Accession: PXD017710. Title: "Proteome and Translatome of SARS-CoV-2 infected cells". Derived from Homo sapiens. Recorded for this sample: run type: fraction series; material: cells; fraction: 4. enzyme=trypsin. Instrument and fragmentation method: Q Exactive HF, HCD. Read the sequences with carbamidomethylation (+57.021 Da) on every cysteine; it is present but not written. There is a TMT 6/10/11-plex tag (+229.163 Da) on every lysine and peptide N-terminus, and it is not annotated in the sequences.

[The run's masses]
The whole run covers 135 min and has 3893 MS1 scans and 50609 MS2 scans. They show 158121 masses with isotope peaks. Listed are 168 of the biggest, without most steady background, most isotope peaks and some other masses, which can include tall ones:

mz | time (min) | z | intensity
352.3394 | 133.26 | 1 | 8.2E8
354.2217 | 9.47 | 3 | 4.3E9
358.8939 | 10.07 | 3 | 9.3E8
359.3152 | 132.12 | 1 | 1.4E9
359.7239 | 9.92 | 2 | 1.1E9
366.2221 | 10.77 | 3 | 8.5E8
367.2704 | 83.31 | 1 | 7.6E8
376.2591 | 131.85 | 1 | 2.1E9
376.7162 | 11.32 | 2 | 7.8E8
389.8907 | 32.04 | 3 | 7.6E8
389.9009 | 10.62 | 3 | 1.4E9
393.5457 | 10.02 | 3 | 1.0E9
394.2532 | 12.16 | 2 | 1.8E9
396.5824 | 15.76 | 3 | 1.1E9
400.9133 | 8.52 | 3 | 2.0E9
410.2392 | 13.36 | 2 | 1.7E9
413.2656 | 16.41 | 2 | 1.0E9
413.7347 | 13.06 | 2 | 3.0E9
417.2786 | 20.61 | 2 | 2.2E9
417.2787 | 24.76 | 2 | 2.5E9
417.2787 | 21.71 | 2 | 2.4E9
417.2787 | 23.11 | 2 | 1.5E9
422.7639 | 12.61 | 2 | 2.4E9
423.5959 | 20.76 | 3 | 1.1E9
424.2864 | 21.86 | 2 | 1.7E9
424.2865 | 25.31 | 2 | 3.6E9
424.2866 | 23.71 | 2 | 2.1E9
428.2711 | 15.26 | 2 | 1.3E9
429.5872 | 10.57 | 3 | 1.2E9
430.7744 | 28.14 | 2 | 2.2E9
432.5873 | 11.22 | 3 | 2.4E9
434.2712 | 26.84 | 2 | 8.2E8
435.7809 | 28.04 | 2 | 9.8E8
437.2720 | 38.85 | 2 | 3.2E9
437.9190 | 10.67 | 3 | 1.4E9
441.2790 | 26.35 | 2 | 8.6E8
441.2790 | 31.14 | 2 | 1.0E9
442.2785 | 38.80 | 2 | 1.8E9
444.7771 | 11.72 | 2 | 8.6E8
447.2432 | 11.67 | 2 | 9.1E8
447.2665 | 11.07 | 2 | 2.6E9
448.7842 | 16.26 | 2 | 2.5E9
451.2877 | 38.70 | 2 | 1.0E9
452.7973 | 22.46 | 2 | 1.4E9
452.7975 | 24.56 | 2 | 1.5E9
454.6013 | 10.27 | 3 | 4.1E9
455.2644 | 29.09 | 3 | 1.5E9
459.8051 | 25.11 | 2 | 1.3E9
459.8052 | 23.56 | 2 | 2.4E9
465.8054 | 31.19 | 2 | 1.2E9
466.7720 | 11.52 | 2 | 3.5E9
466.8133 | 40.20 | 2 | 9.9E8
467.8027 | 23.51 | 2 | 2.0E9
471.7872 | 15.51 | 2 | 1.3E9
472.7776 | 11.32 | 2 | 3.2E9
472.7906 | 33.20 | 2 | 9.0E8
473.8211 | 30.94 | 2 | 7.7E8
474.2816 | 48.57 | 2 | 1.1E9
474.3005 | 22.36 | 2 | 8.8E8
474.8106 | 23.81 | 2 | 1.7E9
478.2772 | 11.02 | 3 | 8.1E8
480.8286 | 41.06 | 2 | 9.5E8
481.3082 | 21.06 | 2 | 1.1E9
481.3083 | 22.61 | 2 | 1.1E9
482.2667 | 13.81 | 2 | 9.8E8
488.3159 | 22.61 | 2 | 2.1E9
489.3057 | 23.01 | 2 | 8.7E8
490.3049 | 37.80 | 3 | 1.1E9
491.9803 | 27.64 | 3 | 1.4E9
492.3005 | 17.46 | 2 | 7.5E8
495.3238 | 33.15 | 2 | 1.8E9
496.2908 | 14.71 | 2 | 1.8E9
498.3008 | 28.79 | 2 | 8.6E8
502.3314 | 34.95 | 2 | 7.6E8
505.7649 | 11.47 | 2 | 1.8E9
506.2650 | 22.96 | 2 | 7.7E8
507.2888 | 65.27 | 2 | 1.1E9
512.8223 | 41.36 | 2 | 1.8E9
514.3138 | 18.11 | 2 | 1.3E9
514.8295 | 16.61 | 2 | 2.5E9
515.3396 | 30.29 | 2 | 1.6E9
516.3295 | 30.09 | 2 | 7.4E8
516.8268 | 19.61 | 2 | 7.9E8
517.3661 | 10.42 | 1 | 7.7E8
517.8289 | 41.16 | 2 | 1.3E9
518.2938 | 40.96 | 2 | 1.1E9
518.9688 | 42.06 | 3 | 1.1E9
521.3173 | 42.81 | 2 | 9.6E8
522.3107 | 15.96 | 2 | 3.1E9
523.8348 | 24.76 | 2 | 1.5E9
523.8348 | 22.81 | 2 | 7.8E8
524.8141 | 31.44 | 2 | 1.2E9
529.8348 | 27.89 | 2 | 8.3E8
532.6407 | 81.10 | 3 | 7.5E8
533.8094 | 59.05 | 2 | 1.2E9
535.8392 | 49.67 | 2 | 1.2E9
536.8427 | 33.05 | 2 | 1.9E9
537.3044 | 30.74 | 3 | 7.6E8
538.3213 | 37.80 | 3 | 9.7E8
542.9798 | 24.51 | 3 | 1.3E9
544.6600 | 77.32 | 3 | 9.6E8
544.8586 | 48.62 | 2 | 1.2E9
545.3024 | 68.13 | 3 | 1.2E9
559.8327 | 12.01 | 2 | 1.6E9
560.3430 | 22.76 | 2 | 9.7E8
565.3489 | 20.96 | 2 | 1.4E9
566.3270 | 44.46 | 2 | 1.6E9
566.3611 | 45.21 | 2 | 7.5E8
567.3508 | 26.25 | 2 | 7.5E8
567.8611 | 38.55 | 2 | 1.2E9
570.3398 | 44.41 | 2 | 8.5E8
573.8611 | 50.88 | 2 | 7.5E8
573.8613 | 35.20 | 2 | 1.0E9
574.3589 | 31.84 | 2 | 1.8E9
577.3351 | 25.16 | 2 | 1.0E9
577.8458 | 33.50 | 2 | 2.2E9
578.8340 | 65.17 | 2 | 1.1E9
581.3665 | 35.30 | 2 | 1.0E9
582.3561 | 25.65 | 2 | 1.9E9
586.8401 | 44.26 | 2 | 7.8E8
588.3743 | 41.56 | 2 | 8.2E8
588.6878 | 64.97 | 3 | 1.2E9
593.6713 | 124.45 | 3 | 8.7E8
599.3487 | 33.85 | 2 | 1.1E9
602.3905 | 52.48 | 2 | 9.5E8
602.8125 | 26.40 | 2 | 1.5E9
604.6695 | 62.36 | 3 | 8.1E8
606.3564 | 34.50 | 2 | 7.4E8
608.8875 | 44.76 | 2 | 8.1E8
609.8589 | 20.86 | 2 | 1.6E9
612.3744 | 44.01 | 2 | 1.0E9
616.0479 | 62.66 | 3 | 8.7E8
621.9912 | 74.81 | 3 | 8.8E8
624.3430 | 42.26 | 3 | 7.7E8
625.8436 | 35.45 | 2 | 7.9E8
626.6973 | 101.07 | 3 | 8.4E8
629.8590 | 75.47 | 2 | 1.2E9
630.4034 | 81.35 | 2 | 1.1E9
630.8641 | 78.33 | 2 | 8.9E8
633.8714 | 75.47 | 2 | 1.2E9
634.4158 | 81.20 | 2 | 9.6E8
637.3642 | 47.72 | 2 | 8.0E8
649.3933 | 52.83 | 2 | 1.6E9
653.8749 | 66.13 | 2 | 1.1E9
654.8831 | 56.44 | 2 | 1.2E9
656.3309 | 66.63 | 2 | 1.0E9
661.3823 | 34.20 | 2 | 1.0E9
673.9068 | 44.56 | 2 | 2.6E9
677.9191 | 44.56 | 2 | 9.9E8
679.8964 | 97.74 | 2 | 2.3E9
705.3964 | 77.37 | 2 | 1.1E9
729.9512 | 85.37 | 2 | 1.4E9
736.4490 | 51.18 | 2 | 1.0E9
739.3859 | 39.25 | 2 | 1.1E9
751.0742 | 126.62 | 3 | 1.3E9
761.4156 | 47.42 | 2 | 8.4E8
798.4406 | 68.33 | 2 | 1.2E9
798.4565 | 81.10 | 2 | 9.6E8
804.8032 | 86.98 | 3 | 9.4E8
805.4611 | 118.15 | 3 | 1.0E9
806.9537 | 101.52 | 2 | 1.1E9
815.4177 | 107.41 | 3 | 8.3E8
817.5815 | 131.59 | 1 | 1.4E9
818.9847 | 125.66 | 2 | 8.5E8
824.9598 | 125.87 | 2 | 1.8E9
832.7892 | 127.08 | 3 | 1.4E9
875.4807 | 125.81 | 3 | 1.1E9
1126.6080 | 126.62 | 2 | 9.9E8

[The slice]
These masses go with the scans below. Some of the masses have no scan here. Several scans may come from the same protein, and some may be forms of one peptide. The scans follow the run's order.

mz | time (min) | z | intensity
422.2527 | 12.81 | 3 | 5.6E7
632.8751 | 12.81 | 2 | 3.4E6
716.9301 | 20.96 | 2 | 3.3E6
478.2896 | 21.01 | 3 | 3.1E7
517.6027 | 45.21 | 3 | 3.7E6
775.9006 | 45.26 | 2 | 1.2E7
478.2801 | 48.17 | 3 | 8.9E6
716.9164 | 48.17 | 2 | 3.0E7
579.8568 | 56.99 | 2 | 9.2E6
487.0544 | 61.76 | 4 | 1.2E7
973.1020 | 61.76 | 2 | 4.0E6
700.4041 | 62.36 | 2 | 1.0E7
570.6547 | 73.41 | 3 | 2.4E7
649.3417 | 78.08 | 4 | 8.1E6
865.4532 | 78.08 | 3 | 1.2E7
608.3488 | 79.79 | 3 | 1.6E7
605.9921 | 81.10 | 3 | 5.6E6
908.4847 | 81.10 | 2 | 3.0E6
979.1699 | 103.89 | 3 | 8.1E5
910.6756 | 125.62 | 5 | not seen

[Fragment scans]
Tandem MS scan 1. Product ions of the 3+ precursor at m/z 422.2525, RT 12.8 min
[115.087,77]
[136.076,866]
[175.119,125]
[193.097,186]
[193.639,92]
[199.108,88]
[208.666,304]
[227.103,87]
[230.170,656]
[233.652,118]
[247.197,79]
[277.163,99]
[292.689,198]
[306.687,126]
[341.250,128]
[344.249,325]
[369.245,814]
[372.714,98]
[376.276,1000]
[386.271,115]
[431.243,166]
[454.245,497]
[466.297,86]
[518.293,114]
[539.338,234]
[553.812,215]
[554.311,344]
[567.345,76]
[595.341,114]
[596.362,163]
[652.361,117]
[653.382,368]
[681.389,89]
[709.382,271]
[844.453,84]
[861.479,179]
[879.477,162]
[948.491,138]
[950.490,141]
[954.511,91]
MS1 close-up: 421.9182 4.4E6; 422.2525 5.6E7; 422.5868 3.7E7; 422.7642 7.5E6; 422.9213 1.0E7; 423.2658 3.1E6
Sequence: RPEGGYK
Reliability: high, 99%
Source protein: Cadherin-related family member 5 (CDHR5, Q9HBB8)
Ion assignments: 136.076: imm Y, 193.639: b1(2+), 199.108: internal PE-CO, 227.103: internal PE, 230.170: cleaved tag, 233.652: b2-NH3(2+), 306.687: b3(2+), 376.276: y1, 386.271: b1, 466.297: b2-NH3, 539.338: y2, 595.341: b3-NH3, 596.362: y3, 652.361: b4-NH3, 653.382: y4, 709.382: b5-NH3, 879.477: y6

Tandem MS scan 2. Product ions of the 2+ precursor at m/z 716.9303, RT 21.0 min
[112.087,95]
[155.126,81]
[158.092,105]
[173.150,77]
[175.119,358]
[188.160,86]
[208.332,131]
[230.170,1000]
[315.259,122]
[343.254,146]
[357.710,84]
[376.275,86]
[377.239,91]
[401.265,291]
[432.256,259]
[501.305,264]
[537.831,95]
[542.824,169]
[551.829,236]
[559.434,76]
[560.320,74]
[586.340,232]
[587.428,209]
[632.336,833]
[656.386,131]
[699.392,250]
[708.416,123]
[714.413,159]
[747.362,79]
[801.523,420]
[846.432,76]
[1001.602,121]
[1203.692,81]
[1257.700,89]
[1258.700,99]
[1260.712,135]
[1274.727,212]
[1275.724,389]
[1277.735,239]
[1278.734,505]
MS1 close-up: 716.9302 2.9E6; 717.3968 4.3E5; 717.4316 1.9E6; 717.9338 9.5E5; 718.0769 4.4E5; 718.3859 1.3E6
Sequence: KVDAETVGR
Reliability: high, 99%
Source protein: Uridine 5'-monophosphate synthase (UMPS, P11172)
Ion assignments: 112.087: imm R-NH3, 158.092: y1-NH3, 175.119: y1, 230.170: cleaved tag, 432.256: y4, 501.305: b5(2+), 542.824: b6-H2O(2+), 551.829: b6(2+), 559.434: a1, 587.428: b1, 632.336: y6, 708.416: p-NH3(2+), 747.362: y7, 801.523: b3, 846.432: y8, 1001.602: b5

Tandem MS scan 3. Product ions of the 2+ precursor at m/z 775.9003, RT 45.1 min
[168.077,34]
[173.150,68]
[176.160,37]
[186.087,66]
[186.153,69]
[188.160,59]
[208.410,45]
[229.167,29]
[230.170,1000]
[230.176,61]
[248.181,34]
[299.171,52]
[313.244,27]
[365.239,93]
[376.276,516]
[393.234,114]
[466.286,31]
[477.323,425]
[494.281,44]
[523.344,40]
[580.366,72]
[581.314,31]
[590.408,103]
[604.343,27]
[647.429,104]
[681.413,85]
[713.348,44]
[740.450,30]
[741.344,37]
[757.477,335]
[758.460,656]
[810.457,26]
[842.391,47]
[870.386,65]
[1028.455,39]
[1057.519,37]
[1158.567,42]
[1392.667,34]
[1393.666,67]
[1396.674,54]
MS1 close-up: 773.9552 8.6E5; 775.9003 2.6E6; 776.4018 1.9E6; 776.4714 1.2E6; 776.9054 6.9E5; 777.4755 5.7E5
Sequence: YTSCETGFK
Reliability: high, 99%
Source protein: Cytosolic purine 5'-nucleotidase (NT5C2, P49902)
Ion assignments: 230.170: cleaved tag, 365.239: a1, 376.276: y1, 393.234: b1, 466.286: a2, 494.281: b2, 523.344: y2, 580.366: y3, 581.314: b3, 681.413: y4, 713.348: a4, 741.344: b4, 810.457: y5, 842.391: a5, 870.386: b5, 1028.455: b7, 1057.519: y7, 1158.567: y8

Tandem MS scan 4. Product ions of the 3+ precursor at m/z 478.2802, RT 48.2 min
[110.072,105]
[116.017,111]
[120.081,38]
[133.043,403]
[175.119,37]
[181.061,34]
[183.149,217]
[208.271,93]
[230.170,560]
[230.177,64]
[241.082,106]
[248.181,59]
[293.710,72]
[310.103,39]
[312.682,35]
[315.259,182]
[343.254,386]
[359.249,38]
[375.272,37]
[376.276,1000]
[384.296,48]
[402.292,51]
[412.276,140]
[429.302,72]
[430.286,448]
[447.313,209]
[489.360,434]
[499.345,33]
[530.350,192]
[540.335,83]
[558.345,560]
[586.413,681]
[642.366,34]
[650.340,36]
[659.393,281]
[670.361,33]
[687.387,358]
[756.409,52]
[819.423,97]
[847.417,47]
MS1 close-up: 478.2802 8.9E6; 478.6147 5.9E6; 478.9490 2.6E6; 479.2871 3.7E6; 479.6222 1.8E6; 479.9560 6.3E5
Sequence: LSQECPIK
Reliability: high, 99%
Source protein: eIF5-mimic protein 1 (BZW2, Q9Y6E2)
Ion assignments: 133.043: imm C(cam), 230.170: cleaved tag, 293.710: y3(2+), 315.259: a1, 343.254: b1, 359.249: y1-NH3, 376.276: y1, 402.292: a2, 412.276: b2-H2O, 430.286: b2, 489.360: y2, 530.350: a3, 540.335: b3-H2O, 558.345: b3, 586.413: y3, 659.393: a4, 670.361: b4-NH3, 687.387: b4, 819.423: a5, 847.417: b5

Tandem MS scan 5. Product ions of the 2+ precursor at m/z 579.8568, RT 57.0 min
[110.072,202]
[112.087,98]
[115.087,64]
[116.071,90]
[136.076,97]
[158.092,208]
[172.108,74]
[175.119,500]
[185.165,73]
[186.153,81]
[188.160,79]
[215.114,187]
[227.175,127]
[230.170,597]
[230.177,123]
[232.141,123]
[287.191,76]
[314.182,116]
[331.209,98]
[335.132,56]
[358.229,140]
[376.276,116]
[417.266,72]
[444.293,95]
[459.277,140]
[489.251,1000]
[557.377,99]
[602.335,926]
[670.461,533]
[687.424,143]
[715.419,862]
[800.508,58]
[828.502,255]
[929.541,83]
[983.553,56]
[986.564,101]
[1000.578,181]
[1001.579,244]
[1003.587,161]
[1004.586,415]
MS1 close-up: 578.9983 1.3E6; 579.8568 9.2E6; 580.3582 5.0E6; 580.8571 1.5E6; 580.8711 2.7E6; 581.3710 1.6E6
Sequence: GSDIIIVGR
Reliability: high, 99%
Source protein: Uridine 5'-monophosphate synthase (UMPS, P11172)
Ion assignments: 112.087: imm R-NH3, 158.092: y1-NH3, 175.119: y1, 215.114: y2-NH3, 227.175: internal II, 230.170: cleaved tag, 232.141: y2, 287.191: b1, 314.182: y3-NH3, 331.209: y3, 444.293: y4, 489.251: b3, 557.377: y5, 602.335: b4, 670.461: y6, 687.424: a5, 715.419: b5, 800.508: a6, 828.502: b6

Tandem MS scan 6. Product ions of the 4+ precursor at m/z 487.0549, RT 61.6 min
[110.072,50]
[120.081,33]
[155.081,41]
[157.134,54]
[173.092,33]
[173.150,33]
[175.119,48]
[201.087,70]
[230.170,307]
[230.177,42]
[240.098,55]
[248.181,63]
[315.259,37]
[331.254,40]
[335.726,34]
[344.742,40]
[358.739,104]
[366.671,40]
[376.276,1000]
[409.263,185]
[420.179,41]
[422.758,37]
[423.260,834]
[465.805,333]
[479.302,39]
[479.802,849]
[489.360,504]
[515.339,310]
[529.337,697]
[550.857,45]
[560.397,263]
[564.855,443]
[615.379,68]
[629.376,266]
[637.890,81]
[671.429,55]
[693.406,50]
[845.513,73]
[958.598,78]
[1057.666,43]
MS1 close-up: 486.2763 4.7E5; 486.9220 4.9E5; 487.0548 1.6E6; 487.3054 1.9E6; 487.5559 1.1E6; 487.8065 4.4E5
Sequence: KEELVAEQALK
Reliability: low, 50%
Close rivals: KEELVAEQAIK (low, 50%)
Source protein: eIF5-mimic protein 1 (BZW2, Q9Y6E2) (or a close relative)
Ion assignments (first sequence): 173.092: internal AE-CO, 201.087: internal AE, 230.170: cleaved tag, 358.739: b2(2+), 376.276: y1, 423.260: b3(2+), 479.802: b4(2+), 489.360: y2, 529.337: b5(2+), 560.397: y3, 564.855: b6(2+), 629.376: b7(2+), 671.429: y4-NH3, 693.406: b8(2+), 845.513: b3, 958.598: b4, 1057.666: b5

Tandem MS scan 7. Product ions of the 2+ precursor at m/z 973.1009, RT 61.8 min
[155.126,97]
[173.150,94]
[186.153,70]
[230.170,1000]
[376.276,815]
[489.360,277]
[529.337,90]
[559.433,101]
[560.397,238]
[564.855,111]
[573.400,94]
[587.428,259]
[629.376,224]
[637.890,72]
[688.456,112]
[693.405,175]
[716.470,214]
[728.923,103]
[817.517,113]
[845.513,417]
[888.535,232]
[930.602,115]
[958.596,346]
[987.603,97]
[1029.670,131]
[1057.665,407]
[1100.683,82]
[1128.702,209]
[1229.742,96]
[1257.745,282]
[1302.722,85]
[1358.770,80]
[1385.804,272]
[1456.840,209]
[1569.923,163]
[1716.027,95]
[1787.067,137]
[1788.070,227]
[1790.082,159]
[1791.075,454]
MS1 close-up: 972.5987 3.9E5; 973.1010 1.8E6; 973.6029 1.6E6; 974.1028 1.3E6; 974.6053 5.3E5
Sequence: KEELVAEQALK
Reliability: low, 50%
Close rivals: KEELVAEQAIK (low, 50%)
Source protein: eIF5-mimic protein 1 (BZW2, Q9Y6E2) (or a close relative)
Ion assignments (first sequence): 230.170: cleaved tag, 376.276: y1, 489.360: y2, 529.337: b5(2+), 559.433: a1, 560.397: y3, 564.855: b6(2+), 587.428: b1, 629.376: b7(2+), 688.456: y4, 693.405: b8(2+), 716.470: b2, 728.923: b9(2+), 817.517: a3, 845.513: b3, 888.535: y6, 930.602: a4, 958.596: b4, 987.603: y7, 1029.670: a5, 1057.665: b5, 1100.683: y8, 1128.702: b6, 1229.742: a7, 1257.745: b7, 1358.770: y10, 1385.804: b8, 1456.840: b9, 1569.923: b10

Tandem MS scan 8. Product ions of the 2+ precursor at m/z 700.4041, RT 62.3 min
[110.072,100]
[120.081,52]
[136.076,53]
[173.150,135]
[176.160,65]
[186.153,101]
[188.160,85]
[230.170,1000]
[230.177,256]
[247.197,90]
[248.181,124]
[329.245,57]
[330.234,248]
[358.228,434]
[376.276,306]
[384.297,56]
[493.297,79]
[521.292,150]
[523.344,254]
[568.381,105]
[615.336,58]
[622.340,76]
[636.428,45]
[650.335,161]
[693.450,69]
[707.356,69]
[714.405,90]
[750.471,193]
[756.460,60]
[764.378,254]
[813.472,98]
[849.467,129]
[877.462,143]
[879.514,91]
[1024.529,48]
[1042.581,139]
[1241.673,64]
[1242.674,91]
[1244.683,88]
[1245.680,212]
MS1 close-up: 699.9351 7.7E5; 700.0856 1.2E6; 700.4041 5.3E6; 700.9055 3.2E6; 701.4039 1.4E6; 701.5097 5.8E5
Sequence: QYEGGIFK
Reliability: high, 99%
Source protein: Uridine 5'-monophosphate synthase (UMPS, P11172)
Ion assignments: 120.081: imm F, 136.076: imm Y, 230.170: cleaved tag, 330.234: a1, 358.228: b1, 376.276: y1, 493.297: a2, 521.292: b2, 523.344: y2, 622.340: a3, 636.428: y3, 650.335: b3, 693.450: y4, 707.356: b4, 750.471: y5, 764.378: b5, 849.467: a6, 877.462: b6, 879.514: y6, 1024.529: b7, 1042.581: y7

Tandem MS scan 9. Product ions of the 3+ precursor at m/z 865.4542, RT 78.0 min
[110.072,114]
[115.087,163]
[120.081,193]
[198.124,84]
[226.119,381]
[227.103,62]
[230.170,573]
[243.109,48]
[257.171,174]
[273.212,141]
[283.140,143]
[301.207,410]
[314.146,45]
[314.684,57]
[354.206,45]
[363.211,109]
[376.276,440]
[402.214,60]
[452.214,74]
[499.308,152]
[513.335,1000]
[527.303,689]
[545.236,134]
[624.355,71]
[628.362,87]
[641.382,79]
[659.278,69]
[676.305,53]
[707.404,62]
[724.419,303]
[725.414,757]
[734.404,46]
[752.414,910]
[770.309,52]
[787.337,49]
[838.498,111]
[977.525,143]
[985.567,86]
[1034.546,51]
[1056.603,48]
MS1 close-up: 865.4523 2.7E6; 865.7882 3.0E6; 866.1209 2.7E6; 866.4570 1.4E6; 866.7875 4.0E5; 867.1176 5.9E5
Sequence: APEPQPQGFDNQAFLPDHK
Reliability: high, 99%
Source protein: Cadherin-related family member 5 (CDHR5, Q9HBB8)
Ion assignments: 110.072: imm H, 120.081: imm F, 198.124: internal PQ-CO, 226.119: internal PQ, 227.103: internal PE, 230.170: cleaved tag, 243.109: internal NQ, 257.171: y2(2+), 273.212: a1, 283.140: internal PQG, 301.207: b1, 314.146: internal NQA, 314.684: y3(2+), 354.206: y4-H2O(2+), 363.211: y4(2+), 376.276: y1, 452.214: internal PEPQ, 499.308: a3, 513.335: y2, 527.303: b3, 545.236: internal PQGFD, 624.355: b4, 628.362: y3, 659.278: internal PQGFDN, 707.404: y4-H2O, 724.419: a5, 725.414: y4, 734.404: b5-H2O, 752.414: b5, 838.498: y5, 977.525: b7, 985.567: y6, 1034.546: b8, 1056.603: y7

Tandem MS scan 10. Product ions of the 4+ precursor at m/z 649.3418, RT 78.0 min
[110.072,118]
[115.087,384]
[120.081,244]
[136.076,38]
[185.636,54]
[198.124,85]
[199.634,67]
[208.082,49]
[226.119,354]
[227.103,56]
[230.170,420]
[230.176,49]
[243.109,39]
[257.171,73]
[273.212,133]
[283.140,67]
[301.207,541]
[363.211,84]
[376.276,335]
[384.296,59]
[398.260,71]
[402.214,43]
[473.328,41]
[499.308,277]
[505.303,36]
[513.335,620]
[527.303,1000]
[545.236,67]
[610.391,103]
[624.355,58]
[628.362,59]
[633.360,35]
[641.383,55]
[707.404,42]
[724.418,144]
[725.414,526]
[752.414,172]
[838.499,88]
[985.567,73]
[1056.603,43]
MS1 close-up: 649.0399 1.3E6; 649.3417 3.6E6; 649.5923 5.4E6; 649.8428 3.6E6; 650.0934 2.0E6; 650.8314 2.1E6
Same neutral mass as scan 9, in a different charge state and at about the same time. The peaks in common include scan 9's y2, y2(2+), y3, y4, y4(2+), y5, y6 and y7.
Sequence: APEPQPQGFDNQAFLPDHK
Reliability: high, 99%
Source protein: Cadherin-related family member 5 (CDHR5, Q9HBB8)
Ion assignments: 110.072: imm H, 120.081: imm F, 198.124: internal PQ-CO, 226.119: internal PQ, 227.103: internal PE, 230.170: cleaved tag, 243.109: internal NQ, 257.171: y2(2+), 273.212: a1, 283.140: internal PQG, 301.207: b1, 363.211: y4(2+), 376.276: y1, 398.260: b2, 499.308: a3, 513.335: y2, 527.303: b3, 545.236: internal PQGFD, 624.355: b4, 628.362: y3, 707.404: y4-H2O, 724.418: a5, 725.414: y4, 752.414: b5, 838.499: y5, 985.567: y6, 1056.603: y7

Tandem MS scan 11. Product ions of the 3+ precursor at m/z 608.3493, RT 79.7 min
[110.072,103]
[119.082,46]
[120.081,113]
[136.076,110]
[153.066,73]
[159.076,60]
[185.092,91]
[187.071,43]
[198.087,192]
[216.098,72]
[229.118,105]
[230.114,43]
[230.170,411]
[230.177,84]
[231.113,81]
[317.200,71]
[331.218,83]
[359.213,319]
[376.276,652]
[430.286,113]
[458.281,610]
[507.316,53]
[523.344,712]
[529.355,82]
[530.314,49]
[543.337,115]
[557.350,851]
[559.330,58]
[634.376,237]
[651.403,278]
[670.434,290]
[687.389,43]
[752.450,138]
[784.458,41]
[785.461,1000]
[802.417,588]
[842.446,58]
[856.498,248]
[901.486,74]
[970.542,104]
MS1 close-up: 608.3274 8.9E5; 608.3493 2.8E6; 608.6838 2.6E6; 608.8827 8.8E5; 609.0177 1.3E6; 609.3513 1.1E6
Sequence: EVVLDANTTQFK
Reliability: high, 99%
Source protein: 1-phosphatidylinositol 4,5-bisphosphate phosphodiesterase beta-3 (PLCB3, Q01970)
Ion assignments: 120.081: imm F, 159.076: internal DA-CO, 187.071: internal DA, 198.087: internal NT-H2O, 216.098: internal NT, 229.118: internal LD, 230.114: internal TQ, 230.170: cleaved tag, 331.218: a1, 359.213: b1, 376.276: y1, 430.286: a2, 458.281: b2, 523.344: y2, 529.355: a3, 557.350: b3, 634.376: y3-NH3, 651.403: y3, 670.434: b4, 752.450: y4, 785.461: b5, 856.498: b6, 970.542: b7

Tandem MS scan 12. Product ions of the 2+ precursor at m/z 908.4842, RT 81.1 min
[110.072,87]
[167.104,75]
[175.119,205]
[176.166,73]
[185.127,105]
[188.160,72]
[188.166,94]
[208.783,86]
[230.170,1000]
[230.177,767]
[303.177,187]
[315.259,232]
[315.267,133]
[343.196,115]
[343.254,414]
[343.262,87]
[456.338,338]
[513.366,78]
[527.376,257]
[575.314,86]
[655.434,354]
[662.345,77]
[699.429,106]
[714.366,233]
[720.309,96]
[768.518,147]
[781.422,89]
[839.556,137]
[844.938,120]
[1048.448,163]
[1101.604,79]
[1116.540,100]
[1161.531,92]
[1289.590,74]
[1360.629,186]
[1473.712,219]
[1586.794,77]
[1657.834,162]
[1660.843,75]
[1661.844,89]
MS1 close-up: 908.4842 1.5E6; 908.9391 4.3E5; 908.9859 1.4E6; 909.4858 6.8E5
Sequence: LLAQLAQECQEQR
Reliability: high, 99%
Source protein: 1-phosphatidylinositol 4,5-bisphosphate phosphodiesterase beta-3 (PLCB3, Q01970)
Ion assignments: 175.119: y1, 185.127: internal LA, 230.170: cleaved tag, 303.177: y2, 315.259: a1, 343.254: b1, 456.338: b2, 527.376: b3, 655.434: b4, 720.309: y5, 768.518: b5, 839.556: b6, 1048.448: y8, 1161.531: y9, 1289.590: y10, 1360.629: y11, 1473.712: y12

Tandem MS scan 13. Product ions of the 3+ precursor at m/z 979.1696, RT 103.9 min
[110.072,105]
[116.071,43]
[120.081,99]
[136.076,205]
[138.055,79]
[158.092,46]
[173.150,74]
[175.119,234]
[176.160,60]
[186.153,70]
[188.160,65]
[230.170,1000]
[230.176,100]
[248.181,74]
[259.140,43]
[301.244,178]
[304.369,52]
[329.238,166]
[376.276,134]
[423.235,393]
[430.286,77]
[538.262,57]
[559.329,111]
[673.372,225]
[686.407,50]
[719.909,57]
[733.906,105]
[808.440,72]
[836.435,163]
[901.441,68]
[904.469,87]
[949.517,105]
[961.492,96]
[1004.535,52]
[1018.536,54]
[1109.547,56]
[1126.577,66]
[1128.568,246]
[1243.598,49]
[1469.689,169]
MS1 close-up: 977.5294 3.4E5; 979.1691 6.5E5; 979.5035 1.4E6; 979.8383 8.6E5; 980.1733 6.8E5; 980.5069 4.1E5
Sequence: VTENYLCKPEDNIYSIDFTR
Reliability: high, 99%
Source protein: Protein unc-119 homolog B (UNC119B, A6NIH7)
Ion assignments: 120.081: imm F, 136.076: imm Y, 158.092: y1-NH3, 175.119: y1, 230.170: cleaved tag, 259.140: y2-NH3, 301.244: a1, 329.238: b1, 423.235: y3, 430.286: b2, 538.262: y4, 559.329: b3, 673.372: b4, 733.906: b8(2+), 808.440: a5, 836.435: b5, 901.441: y7, 904.469: b11(2+), 949.517: b6, 961.492: b12(2+), 1109.547: b7, 1128.568: y9, 1243.598: y10, 1469.689: y12

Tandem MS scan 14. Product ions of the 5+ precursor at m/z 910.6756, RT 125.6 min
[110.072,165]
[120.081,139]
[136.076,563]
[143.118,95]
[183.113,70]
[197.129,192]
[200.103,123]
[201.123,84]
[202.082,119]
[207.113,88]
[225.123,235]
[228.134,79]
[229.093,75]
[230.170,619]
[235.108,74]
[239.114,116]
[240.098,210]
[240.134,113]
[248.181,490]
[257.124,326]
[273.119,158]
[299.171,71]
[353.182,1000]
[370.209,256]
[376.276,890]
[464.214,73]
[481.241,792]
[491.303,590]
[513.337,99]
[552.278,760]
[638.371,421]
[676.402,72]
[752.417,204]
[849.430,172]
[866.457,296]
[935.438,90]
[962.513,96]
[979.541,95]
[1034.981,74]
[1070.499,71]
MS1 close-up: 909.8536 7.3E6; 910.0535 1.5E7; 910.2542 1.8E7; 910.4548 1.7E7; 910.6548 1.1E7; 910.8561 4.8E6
Sequence: none found

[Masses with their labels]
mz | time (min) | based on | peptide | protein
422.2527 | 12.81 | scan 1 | RPEGGYK | CDHR5
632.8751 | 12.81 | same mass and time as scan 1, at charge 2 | RPEGGYK | CDHR5
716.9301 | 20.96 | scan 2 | KVDAETVGR | UMPS
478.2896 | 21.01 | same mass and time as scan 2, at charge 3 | KVDAETVGR | UMPS
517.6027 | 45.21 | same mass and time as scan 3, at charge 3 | YTSCETGFK | NT5C2
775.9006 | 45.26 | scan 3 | YTSCETGFK | NT5C2
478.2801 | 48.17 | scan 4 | LSQECPIK | BZW2
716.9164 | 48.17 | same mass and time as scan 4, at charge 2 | LSQECPIK | BZW2
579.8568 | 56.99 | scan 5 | GSDIIIVGR | UMPS
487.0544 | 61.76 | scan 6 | KEELVAEQALK (I or L uncertain) | BZW2 (or a close relative)
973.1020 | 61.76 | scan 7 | KEELVAEQALK (I or L uncertain) | BZW2 (or a close relative)
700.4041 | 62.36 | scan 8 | QYEGGIFK | UMPS
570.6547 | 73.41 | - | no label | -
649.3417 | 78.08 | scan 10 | APEPQPQGFDNQAFLPDHK | CDHR5
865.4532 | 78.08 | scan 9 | APEPQPQGFDNQAFLPDHK | CDHR5
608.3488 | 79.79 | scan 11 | EVVLDANTTQFK | PLCB3
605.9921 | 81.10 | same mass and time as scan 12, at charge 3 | LLAQLAQECQEQR | PLCB3
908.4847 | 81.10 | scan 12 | LLAQLAQECQEQR | PLCB3
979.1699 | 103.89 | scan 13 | VTENYLCKPEDNIYSIDFTR | UNC119B
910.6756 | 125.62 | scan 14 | no label | -

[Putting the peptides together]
- Scans 1, 9 and 10: 2 peptides of Cadherin-related family member 5 (CDHR5, Q9HBB8). These scans cover residues 705-723 and 783-789 of its 845 residues.
- Scans 2, 5 and 8: 3 peptides of Uridine 5'-monophosphate synthase (UMPS, P11172). These scans cover residues 188-196, 325-332 and 443-451 of its 480 residues.
- Scans 4, 6 and 7: 2 peptides of eIF5-mimic protein 1 (BZW2, Q9Y6E2). These scans cover residues 266-273 and 310-320 of its 419 residues. 1 of the peptides could also come from a close relative.
- Scans 11 and 12: 2 peptides of 1-phosphatidylinositol 4,5-bisphosphate phosphodiesterase beta-3 (PLCB3, Q01970). These scans cover residues 1070-1081 and 1168-1180 of its 1234 residues.